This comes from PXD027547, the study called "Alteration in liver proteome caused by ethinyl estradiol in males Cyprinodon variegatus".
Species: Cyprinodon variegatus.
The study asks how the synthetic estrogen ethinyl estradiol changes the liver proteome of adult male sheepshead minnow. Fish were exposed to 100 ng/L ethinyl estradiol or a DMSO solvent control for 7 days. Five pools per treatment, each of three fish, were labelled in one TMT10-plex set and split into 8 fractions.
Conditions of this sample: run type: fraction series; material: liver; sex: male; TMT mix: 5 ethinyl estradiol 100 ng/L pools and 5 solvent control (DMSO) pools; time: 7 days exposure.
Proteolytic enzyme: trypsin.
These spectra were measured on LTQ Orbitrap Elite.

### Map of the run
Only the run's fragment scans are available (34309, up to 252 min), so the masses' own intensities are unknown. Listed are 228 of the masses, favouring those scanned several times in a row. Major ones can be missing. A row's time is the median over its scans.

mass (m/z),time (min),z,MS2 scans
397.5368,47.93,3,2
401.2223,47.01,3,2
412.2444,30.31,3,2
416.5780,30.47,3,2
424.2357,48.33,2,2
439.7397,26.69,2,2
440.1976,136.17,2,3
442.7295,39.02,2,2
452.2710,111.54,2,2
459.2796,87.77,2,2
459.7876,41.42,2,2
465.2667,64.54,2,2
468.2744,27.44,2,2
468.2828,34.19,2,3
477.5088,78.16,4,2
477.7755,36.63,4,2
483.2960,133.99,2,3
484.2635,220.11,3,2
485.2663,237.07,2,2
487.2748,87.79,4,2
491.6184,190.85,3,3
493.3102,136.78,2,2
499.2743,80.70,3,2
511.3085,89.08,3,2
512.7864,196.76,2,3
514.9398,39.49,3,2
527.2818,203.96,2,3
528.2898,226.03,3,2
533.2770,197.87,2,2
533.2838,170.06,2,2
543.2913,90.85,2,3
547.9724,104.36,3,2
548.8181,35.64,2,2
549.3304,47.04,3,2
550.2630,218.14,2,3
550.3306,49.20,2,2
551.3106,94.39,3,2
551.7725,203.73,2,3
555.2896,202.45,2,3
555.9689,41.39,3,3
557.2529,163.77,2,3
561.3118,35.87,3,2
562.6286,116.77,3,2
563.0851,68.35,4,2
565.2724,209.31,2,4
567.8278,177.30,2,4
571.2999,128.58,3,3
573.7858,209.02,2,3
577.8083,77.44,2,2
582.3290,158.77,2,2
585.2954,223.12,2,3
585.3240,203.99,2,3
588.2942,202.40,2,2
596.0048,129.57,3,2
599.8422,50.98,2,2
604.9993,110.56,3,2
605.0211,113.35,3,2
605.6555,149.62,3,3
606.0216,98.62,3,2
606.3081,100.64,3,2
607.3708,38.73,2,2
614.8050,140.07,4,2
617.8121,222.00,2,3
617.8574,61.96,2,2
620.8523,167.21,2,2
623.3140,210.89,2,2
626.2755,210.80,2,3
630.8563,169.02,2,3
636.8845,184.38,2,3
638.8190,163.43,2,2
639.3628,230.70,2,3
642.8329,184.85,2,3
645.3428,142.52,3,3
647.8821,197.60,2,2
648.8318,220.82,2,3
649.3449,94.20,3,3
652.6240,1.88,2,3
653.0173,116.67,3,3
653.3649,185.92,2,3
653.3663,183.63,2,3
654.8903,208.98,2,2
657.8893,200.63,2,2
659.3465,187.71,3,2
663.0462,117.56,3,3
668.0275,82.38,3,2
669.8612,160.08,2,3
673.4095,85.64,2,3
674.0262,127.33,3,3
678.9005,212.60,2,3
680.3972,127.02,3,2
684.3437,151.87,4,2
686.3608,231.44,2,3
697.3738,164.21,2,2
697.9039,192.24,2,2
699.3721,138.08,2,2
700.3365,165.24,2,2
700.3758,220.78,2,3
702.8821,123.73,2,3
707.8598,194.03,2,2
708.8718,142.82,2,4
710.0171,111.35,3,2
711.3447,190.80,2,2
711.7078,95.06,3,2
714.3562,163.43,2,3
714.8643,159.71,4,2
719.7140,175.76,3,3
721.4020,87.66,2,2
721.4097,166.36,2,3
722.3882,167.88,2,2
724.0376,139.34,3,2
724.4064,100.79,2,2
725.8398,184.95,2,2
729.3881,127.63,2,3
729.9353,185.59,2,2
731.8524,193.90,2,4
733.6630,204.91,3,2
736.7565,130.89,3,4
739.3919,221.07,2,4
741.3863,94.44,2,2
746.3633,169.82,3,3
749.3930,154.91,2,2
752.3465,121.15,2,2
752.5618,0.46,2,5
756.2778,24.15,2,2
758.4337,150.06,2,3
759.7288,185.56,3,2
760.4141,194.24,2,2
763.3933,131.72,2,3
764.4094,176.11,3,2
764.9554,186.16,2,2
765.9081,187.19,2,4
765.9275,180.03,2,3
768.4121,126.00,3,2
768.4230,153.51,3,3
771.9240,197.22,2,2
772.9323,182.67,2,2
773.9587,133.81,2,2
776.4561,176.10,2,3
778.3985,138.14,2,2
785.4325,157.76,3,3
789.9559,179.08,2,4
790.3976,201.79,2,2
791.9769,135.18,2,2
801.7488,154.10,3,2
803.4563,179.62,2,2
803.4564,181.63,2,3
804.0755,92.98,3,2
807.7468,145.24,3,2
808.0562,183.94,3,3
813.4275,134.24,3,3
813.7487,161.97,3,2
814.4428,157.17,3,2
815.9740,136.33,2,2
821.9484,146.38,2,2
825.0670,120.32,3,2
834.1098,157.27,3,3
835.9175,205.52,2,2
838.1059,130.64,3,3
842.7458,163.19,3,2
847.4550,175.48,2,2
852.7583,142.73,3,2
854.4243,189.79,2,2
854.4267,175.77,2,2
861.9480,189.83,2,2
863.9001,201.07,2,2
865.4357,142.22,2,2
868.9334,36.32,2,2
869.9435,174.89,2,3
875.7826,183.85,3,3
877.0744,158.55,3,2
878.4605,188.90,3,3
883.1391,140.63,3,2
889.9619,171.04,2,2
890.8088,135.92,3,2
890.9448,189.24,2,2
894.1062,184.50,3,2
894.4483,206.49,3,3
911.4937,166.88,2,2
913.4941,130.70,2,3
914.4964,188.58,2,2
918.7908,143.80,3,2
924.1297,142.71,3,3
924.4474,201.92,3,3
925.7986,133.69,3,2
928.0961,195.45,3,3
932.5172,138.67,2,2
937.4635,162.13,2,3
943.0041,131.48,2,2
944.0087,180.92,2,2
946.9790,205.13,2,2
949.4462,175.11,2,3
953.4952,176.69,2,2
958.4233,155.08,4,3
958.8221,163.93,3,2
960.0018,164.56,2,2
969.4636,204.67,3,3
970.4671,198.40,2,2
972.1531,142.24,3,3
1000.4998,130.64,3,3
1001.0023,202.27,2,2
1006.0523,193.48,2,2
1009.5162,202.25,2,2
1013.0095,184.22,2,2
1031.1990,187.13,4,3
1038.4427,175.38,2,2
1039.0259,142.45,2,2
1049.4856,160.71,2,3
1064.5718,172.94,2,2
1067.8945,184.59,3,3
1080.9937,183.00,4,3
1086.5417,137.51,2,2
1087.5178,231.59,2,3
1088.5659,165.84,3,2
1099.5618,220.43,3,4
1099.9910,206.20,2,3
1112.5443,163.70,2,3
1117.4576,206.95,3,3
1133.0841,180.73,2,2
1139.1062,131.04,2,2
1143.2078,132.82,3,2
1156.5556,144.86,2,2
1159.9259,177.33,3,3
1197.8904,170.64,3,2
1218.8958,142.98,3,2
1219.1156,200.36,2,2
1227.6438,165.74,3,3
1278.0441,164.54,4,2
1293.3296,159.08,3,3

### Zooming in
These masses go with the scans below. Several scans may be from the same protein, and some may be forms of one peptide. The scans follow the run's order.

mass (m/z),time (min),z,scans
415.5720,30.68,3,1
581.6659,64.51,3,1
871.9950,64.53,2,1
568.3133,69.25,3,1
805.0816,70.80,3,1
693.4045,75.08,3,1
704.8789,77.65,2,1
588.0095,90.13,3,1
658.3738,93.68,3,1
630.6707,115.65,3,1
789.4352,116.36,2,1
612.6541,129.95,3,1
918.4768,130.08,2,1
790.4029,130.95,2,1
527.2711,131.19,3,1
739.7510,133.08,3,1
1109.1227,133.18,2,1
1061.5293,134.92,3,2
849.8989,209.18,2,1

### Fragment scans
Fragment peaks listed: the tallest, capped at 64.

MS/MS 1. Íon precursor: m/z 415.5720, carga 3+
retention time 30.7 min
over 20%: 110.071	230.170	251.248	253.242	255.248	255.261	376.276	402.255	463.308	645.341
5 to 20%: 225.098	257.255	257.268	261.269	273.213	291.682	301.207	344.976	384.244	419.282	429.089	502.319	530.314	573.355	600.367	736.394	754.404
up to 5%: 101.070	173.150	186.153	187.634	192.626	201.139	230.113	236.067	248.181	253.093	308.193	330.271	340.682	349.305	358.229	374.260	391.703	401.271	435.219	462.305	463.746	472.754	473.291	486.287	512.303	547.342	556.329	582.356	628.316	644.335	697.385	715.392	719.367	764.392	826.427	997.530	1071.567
Ion assignments:
376.276  y1
463.308  y2
600.367  y3
715.392  y4
472.754  y6++
301.207  b1
402.255  b2
530.314  b3
645.341  b4
391.703  b5++
435.219  b6++
582.356  y3-H2O
291.682  y3-H2O++
697.385  y4-H2O
826.427  y5-NH3
463.746  y6-H2O++
384.244  b2-H2O
512.303  b3-H2O
628.316  b4-NH3
764.392  b5-H2O
273.213  a1
374.260  a2
502.319  a3
225.098  int HS
230.113  int TQ
253.093  int DH
101.070  imm. Q
110.071  imm. H
230.170  cleaved tag
Candidate peptides: {"(tmt)-ATQDHSK(tmt)": "high, 99%"}

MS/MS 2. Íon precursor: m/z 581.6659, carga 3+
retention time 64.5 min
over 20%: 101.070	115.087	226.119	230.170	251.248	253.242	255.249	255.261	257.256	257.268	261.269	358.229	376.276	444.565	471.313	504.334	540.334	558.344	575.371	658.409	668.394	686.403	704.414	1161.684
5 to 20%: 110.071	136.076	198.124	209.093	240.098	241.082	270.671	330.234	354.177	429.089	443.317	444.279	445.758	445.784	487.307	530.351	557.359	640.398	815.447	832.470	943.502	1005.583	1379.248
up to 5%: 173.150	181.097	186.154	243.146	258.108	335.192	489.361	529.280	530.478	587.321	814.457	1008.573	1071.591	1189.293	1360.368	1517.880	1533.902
Ion assignments:
376.276  y1
504.334  y2
575.371  y3
704.414  y4
832.470  y5
358.229  b1
471.313  b2
558.344  b3
686.403  b4
487.307  y2-NH3
557.359  y3-H2O
814.457  y5-H2O
815.447  y5-NH3
943.502  y6-NH3
540.334  b3-H2O
668.394  b4-H2O
330.234  a1
443.317  a2
530.351  a3
658.409  a4
198.124  int QP-CO
226.119  int QP
240.098  int QE-H2O
258.108  int QE
354.177  int QPQ
101.070  imm. Q
230.170  cleaved tag
Candidate peptides: {"(tmt)-QLSQPQQEAQK(tmt)": "high, 99%"}

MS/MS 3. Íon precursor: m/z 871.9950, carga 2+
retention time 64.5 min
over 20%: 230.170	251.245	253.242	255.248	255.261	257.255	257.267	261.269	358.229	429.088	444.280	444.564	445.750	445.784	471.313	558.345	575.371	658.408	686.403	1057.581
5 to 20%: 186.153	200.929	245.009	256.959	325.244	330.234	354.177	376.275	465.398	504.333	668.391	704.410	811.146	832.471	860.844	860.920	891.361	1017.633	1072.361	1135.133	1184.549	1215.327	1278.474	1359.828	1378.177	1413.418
The same neutral mass as scan 2, in a different charge state and at about the same time. Shared peaks include scan 2's b2, b3, b4, y1, y2, y3, y4 and y5.
Ion assignments:
376.275  y1
504.333  y2
575.371  y3
704.410  y4
832.471  y5
1057.581  y7
358.229  b1
471.313  b2
558.345  b3
686.403  b4
668.391  b4-H2O
330.234  a1
658.408  a4
354.177  int QPQ
230.170  cleaved tag
Candidate peptides: {"(tmt)-QLSQPQQEAQK(tmt)": "high, 99%"}

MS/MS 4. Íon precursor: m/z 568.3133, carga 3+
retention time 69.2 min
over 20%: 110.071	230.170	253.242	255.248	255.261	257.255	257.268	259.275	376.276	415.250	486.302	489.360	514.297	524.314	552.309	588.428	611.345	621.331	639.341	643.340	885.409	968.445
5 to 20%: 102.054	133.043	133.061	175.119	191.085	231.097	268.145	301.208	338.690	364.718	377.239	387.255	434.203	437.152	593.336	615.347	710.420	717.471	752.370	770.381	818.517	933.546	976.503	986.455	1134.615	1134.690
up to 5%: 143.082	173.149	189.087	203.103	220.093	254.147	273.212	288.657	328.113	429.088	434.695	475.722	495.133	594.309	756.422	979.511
Ion assignments:
376.276  y1
489.360  y2
588.428  y3
717.471  y4
818.517  y5
933.546  y6
301.208  b1
415.250  b2
552.309  b3
639.341  b4
770.381  b5
885.409  b6
986.455  b7
268.145  b3-NH3++
621.331  b4-H2O
752.370  b5-H2O
434.203  b6-H2O++
434.695  b6-NH3++
968.445  b7-H2O
273.212  a1
387.255  a2
524.314  a3
611.345  a4
203.103  int TE-CO
231.097  int TE
102.054  imm. E
110.071  imm. H
230.170  cleaved tag
Candidate peptides: {"(tmt)-ANHSMDTEVIK(tmt)": "high, 99%"}

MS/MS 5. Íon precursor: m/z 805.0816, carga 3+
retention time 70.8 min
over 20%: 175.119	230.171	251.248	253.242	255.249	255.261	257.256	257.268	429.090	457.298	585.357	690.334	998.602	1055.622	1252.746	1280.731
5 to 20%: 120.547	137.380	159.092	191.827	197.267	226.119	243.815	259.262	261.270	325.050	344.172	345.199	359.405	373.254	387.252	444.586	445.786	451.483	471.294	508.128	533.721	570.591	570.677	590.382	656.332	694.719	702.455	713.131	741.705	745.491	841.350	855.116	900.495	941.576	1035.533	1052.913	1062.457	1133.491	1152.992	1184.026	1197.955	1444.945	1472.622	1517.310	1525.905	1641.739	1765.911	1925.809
Ion assignments:
175.119  y1
690.334  y6
1062.457  y9
1133.491  y10
345.199  b1
702.455  b2
387.252  b3++
941.576  b5
471.294  b5++
998.602  b6
1055.622  b7
1280.731  b9
344.172  y2-NH3
745.491  a3
1252.746  a9
226.119  int PAG
159.092  imm. W
230.171  cleaved tag
Candidate peptides: {"(tmt)-DK(tmt)APAGGPQAEQDGTGNWR": "high, 99%"}

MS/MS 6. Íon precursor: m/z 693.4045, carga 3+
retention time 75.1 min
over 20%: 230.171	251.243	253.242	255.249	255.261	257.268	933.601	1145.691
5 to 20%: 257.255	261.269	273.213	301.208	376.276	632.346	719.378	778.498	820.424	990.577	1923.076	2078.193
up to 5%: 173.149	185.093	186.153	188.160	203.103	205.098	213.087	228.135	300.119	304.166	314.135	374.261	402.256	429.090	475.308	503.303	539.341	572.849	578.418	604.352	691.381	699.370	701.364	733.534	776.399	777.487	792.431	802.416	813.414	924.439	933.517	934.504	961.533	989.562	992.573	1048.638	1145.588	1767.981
Ion assignments:
376.276  y1
733.534  y2
1048.638  y5
1145.691  y6
301.208  b1
402.256  b2
503.303  b3
632.346  b4
719.378  b5
820.424  b6
933.517  b7
1145.588  b9
701.364  b5-H2O
802.416  b6-H2O
273.213  a1
374.261  a2
475.308  a3
604.352  a4
691.381  a5
792.431  a6
2078.193  precursor
230.171  cleaved tag
Candidate peptides: {"(tmt)-ATTESTLPDAEK(tmt)K(tmt)": "high, 99%"}

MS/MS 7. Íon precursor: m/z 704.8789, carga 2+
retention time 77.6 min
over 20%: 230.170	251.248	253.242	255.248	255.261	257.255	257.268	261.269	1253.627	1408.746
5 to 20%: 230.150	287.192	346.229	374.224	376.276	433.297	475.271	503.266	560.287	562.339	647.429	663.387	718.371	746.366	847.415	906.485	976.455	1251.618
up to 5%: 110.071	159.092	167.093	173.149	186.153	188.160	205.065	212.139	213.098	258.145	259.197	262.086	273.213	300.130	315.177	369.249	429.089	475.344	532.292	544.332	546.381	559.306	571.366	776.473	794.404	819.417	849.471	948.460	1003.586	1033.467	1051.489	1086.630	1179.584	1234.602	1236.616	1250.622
Ion assignments:
376.276  y1
433.297  y2
562.339  y3
663.387  y4
849.471  y5
906.485  y6
287.192  b1
374.224  b2
503.266  b3
560.287  b4
746.366  b5
847.415  b6
976.455  b7
544.332  y3-H2O
259.197  a1
346.229  a2
475.271  a3
532.292  a4
718.371  a5
819.417  a6
948.460  a7
1408.746  precursor
159.092  imm. W
230.170  cleaved tag
Candidate peptides: {"(tmt)-GSEGWTEGK(tmt)": "high, 99%"}

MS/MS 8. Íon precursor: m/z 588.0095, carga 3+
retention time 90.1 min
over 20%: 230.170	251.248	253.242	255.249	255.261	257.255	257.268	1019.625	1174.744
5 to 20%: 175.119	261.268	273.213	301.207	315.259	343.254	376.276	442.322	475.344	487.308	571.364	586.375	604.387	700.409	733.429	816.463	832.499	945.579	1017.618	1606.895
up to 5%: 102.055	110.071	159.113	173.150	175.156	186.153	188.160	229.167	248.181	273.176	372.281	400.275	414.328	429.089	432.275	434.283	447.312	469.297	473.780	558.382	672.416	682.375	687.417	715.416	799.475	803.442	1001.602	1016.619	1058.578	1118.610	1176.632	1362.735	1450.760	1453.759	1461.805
Ion assignments:
175.119  y1
473.780  y6++
1176.632  y8
1362.735  y10
1461.805  y11
301.207  b1
400.275  b2
487.308  b3
586.375  b4
687.417  b5
816.463  b6
1058.578  b8
469.297  b3-H2O
273.213  a1
372.281  a2
558.382  a4
102.055  imm. E
230.170  cleaved tag
Candidate peptides: {"(tmt)-AVSVTELEDGK(tmt)R": "fairly high, 85%"}

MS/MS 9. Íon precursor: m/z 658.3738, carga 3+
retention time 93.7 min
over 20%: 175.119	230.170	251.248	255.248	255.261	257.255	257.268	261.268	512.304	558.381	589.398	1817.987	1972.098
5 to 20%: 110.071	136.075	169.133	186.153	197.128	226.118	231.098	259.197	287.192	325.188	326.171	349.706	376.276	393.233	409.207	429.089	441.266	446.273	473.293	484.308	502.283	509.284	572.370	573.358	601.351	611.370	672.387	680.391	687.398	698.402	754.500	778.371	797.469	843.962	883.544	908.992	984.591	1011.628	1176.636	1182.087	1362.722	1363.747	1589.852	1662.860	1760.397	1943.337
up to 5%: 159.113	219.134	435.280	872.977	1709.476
Relative to scan 8, the neutral mass is about 211.09 Da heavier. Shared peaks include that scan's y1, y8 and y10. Moved by the same mass: that scan's b1 to 512.304 (b4 here), b2 to 611.370 (b5 here), b3 to 698.402 (b6 here), b4 to 797.469 (b7 here).
Ion assignments:
175.119  y1
589.398  y3
1176.636  y8
1362.722  y10
1589.852  y13
843.962  y14++
287.192  b1
441.266  b3
512.304  b4
611.370  b5
698.402  b6
797.469  b7
572.370  y3-NH3
687.398  y4-NH3
680.391  b6-H2O
259.197  a1
484.308  a4
226.118  int PGA
325.188  int PGAV
230.170  cleaved tag
Candidate peptides: {"(tmt)-GPGAVSVTELEDGK(tmt)R": "high, 99%"}

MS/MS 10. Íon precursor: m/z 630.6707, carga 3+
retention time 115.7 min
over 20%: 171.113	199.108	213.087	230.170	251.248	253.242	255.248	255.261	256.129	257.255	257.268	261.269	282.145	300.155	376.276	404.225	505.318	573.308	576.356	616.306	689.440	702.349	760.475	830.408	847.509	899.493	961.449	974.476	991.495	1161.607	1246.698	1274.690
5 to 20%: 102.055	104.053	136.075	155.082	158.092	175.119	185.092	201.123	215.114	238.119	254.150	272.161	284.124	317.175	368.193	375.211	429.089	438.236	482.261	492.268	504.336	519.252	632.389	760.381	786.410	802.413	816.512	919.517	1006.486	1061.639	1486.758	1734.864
Ion assignments:
175.119  y1
404.225  y4
519.252  y5
616.306  y6
786.410  y8
899.493  y9
492.268  b2
991.495  b6
1161.607  b8
1274.690  b9
1486.758  b11
158.092  y1-NH3
215.114  y2-NH3
760.381  b4-NH3
974.476  b6-NH3
1246.698  a9
284.124  int PDA
102.055  imm. E
230.170  cleaved tag
Candidate peptides: {"(tmt)-FDREVDIGIPDATGR": "high, 99%"}

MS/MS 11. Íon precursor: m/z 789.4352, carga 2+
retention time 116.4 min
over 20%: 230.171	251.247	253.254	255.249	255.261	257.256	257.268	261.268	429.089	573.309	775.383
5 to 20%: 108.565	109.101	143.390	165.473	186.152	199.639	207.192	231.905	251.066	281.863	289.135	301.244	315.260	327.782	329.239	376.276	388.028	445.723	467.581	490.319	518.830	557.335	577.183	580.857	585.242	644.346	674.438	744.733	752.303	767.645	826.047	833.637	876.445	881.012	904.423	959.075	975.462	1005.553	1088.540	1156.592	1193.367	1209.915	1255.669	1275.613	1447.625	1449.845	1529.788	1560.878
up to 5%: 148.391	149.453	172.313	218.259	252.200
Ion assignments:
376.276  y1
490.319  y2
674.438  y4
1005.553  y7
329.239  b1
573.309  b3
644.346  b4
775.383  b5
904.423  b6
975.462  b7
1088.540  b8
301.244  a1
230.171  cleaved tag
Candidate peptides: {"(tmt)-VEDAMEAINK(tmt)": "high, 99%"}

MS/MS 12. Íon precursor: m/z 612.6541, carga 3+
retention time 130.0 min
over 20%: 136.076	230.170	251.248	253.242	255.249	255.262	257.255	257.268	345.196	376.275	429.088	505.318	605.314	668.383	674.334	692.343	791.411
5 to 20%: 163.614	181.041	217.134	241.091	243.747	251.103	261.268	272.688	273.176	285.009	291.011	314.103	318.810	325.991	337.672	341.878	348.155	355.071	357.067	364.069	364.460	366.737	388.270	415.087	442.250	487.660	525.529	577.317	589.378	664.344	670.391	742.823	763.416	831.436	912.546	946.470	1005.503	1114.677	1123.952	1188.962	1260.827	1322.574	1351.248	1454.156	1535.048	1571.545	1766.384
Ion assignments:
376.275  y1
505.318  y2
668.383  y3
831.436  y4
946.470  y5
345.196  b1
442.250  b2
605.314  b3
692.343  b4
791.411  b5
1005.503  b7
674.334  b4-H2O
577.317  a3
763.416  a5
251.103  int YS
348.155  int PYS
136.076  imm. Y
230.170  cleaved tag
Candidate peptides: {"(tmt)-DPYSVVDYYEK(tmt)": "high, 99%"}

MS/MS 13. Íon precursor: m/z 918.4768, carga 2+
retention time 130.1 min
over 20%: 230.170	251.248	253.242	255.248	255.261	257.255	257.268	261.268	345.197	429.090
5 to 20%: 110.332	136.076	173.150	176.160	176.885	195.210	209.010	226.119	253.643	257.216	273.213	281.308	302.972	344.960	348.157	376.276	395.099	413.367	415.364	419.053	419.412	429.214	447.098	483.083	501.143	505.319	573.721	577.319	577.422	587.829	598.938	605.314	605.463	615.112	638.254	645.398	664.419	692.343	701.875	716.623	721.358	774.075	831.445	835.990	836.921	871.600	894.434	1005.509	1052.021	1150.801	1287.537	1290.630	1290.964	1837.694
The same neutral mass as scan 12, at another charge and at about the same time. Shared peaks include that scan's b1, b3, b4, b7, y1, y2 and y4.
Ion assignments:
376.276  y1
505.319  y2
831.445  y4
345.197  b1
605.314  b3
692.343  b4
1005.509  b7
577.319  a3
136.076  imm. Y
230.170  cleaved tag
Candidate peptides: {"(tmt)-DPYSVVDYYEK(tmt)": "high, 99%"}

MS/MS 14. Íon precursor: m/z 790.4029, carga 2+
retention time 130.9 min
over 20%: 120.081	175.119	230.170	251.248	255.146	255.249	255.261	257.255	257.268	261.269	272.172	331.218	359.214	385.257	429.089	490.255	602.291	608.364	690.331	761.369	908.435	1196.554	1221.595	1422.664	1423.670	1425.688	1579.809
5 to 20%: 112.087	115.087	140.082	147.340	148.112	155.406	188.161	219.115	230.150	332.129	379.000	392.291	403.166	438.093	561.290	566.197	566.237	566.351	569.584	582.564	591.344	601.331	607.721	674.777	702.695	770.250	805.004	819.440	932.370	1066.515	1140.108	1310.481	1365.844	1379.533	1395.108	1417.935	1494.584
Ion assignments:
175.119  y1
272.172  y2
385.257  y3
601.331  y5
819.440  y7
1221.595  y11
359.214  b1
490.255  b2
561.290  b3
690.331  b4
761.369  b5
908.435  b6
1066.515  b8
255.146  y2-NH3
602.291  y11-H2O++
331.218  a1
1579.809  precursor
332.129  int MAE
403.166  int MAEA
112.087  imm. R-NH3
120.081  imm. F
230.170  cleaved tag
Candidate peptides: {"(tmt)-EMAEAFASEIPR": "high, 99%"}

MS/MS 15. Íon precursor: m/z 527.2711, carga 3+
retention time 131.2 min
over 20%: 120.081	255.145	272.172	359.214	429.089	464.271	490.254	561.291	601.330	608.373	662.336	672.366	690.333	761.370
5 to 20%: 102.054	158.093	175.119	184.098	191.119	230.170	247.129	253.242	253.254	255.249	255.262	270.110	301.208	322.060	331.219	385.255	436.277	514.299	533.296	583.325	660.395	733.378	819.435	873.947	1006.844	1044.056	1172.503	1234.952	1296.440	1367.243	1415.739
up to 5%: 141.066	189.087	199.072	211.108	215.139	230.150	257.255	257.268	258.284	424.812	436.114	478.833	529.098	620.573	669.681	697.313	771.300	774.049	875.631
The same neutral mass as scan 14, in a different charge state and at about the same time. Shared peaks include that scan's b3, b4, b5, y1, y2, y3, y5 and y7.
Ion assignments:
175.119  y1
272.172  y2
385.255  y3
514.299  y4
601.330  y5
672.366  y6
819.435  y7
359.214  b1
490.254  b2
561.291  b3
690.333  b4
761.370  b5
158.093  y1-NH3
255.145  y2-NH3
583.325  y5-H2O
331.219  a1
533.296  a3
662.336  a4
733.378  a5
102.054  imm. E
120.081  imm. F
230.170  cleaved tag
Candidate peptides: {"(tmt)-EMAEAFASEIPR": "high, 99%"}

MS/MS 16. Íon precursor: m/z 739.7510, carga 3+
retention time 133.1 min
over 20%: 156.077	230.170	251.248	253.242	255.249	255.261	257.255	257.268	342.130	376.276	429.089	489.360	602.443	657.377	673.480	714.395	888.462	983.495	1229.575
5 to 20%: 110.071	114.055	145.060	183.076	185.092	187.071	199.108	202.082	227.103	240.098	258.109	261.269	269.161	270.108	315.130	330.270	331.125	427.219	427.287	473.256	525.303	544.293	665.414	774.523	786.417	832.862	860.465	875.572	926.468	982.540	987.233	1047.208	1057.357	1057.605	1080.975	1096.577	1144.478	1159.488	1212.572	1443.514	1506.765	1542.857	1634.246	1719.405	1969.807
Ion assignments:
376.276  y1
489.360  y2
602.443  y3
673.480  y4
774.523  y5
875.572  y6
114.055  b1
258.109  b3
315.130  b4
888.462  b7
1229.575  b10
183.076  b2-H2O
240.098  b3-H2O
860.465  a7
202.082  int SGG
331.125  int SGGE
342.130  int PED
230.170  cleaved tag
Candidate peptides: {"(ac)-ASGGESK(tmt)PEDLTTAILK(tmt)": "high, 99%"}

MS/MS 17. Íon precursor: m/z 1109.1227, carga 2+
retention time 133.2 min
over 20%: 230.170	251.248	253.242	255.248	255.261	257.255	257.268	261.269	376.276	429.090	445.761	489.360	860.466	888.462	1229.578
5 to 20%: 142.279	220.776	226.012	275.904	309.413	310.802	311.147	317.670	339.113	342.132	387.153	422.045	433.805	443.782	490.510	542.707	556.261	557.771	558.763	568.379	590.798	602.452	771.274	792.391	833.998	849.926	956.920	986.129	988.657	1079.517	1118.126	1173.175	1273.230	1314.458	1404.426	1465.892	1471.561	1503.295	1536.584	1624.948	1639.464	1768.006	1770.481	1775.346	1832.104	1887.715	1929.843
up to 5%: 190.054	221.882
The same neutral mass as scan 16, at another charge and at about the same time. Shared peaks include scan 16's b7, b10, y1 and y2.
Ion assignments:
376.276  y1
489.360  y2
988.657  y7
888.462  b7
1229.578  b10
860.466  a7
230.170  cleaved tag
Candidate peptides: {"(ac)-ASGGESK(tmt)PEDLTTAILK(tmt)": "fairly high, 90%"}

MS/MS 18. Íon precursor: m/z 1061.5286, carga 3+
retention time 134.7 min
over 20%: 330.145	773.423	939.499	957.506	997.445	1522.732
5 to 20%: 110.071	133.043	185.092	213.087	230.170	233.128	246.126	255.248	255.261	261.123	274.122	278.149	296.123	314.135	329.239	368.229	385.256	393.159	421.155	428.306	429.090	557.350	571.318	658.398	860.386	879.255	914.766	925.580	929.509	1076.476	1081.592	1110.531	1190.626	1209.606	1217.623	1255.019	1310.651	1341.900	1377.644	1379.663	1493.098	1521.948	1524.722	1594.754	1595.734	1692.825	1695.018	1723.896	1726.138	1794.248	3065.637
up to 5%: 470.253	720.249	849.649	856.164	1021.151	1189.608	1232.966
Ion assignments:
385.256  y3
571.318  y5
860.386  y7
997.445  y8
1110.531  y9
1209.606  y10
1310.651  y11
1522.732  y13
1692.825  y15
329.239  b1
428.306  b2
557.350  b3
658.398  b4
773.423  b5
957.506  b7
1217.623  b9
1377.644  b10
368.229  y3-NH3
939.499  b7-H2O
929.509  a7
185.092  int PS
213.087  int DP
233.128  int PY-CO
246.126  int C(cam)I-CO
261.123  int PY
274.122  int C(cam)I
296.123  int TDP-H2O
314.135  int TDP
421.155  int PYC(cam)
110.071  imm. H
133.043  imm. C(cam)
230.170  cleaved tag
Candidate peptides: {"(tmt)-VVETDPSPYC(cam)IVAPDTVIHC(cam)EGEPIR": "high, 99%"}

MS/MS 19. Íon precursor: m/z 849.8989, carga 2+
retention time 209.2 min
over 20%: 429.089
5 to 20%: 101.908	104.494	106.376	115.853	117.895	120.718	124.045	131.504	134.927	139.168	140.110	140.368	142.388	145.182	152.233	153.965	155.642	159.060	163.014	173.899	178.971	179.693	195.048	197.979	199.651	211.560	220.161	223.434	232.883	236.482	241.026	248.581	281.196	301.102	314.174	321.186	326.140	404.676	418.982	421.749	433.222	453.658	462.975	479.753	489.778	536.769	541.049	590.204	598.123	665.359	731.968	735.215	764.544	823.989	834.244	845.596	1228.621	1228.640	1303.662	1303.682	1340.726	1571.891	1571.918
Ion assignments: nothing assigned
Candidate peptides: unassigned

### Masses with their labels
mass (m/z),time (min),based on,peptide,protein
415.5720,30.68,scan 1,(tmt)-ATQDHSK(tmt),Deoxyribonuclease-2-alpha (A0A3Q2EH83)
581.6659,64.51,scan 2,(tmt)-QLSQPQQEAQK(tmt),AP-2 complex subunit alpha (A0A3Q2DQA5)
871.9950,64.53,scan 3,(tmt)-QLSQPQQEAQK(tmt),AP-2 complex subunit alpha (A0A3Q2DQA5)
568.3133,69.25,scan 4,(tmt)-ANHSMDTEVIK(tmt),AP-2 complex subunit alpha (A0A3Q2DQA5)
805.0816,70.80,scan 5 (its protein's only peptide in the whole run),(tmt)-DK(tmt)APAGGPQAEQDGTGNWR,DNM1L (rests on one peptide)
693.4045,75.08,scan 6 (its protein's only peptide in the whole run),(tmt)-ATTESTLPDAEK(tmt)K(tmt),Uncharacterized protein (A0A3Q2G4Z6) (rests on one peptide)
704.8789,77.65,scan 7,(tmt)-GSEGWTEGK(tmt),Deoxyribonuclease-2-alpha (A0A3Q2EH83)
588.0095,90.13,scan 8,(tmt)-AVSVTELEDGK(tmt)R,AP-2 complex subunit alpha (A0A3Q2DQA5)
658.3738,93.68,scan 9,(tmt)-GPGAVSVTELEDGK(tmt)R,AP-2 complex subunit alpha (A0A3Q2DQA5)
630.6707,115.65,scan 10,(tmt)-FDREVDIGIPDATGR,Transitional endoplasmic reticulum ATPase (A0A3Q2CVW5)
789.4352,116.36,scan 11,(tmt)-VEDAMEAINK(tmt),RNA binding motif protein 4.1 (A0A3Q2EG00)
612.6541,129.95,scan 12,(tmt)-DPYSVVDYYEK(tmt),RNA binding motif protein 4.1 (A0A3Q2EG00)
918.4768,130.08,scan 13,(tmt)-DPYSVVDYYEK(tmt),RNA binding motif protein 4.1 (A0A3Q2EG00)
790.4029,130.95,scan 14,(tmt)-EMAEAFASEIPR,AP-2 complex subunit alpha (A0A3Q2DQA5)
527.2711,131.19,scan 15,(tmt)-EMAEAFASEIPR,AP-2 complex subunit alpha (A0A3Q2DQA5)
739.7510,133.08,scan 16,(ac)-ASGGESK(tmt)PEDLTTAILK(tmt),Transitional endoplasmic reticulum ATPase (A0A3Q2CVW5)
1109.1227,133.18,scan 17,(ac)-ASGGESK(tmt)PEDLTTAILK(tmt),Transitional endoplasmic reticulum ATPase (A0A3Q2CVW5)
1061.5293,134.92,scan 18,(tmt)-VVETDPSPYC(cam)IVAPDTVIHC(cam)EGEPIR,Transitional endoplasmic reticulum ATPase (A0A3Q2CVW5)
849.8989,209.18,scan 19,unknown,-

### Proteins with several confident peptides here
- Scans 1 and 7: 2 peptides of Deoxyribonuclease-2-alpha (A0A3Q2EH83). These scans cover residues 60-68 and 305-311 of its 378 residues.
- Scans 2, 3, 4, 8, 9, 14 and 15: 5 peptides of AP-2 complex subunit alpha (A0A3Q2DQA5). These scans cover residues 142-153, 621-635, 866-876 and 880-890 of its 948 residues.
- Scans 10, 16, 17 and 18: 3 peptides of Transitional endoplasmic reticulum ATPase (A0A3Q2CVW5). These scans cover residues 2-18, 165-190 and 363-377 of its 806 residues.
- Scans 11, 12 and 13: 2 peptides of RNA binding motif protein 4.1 (A0A3Q2EG00). These scans cover residues 119-128 and 298-308 of its 417 residues.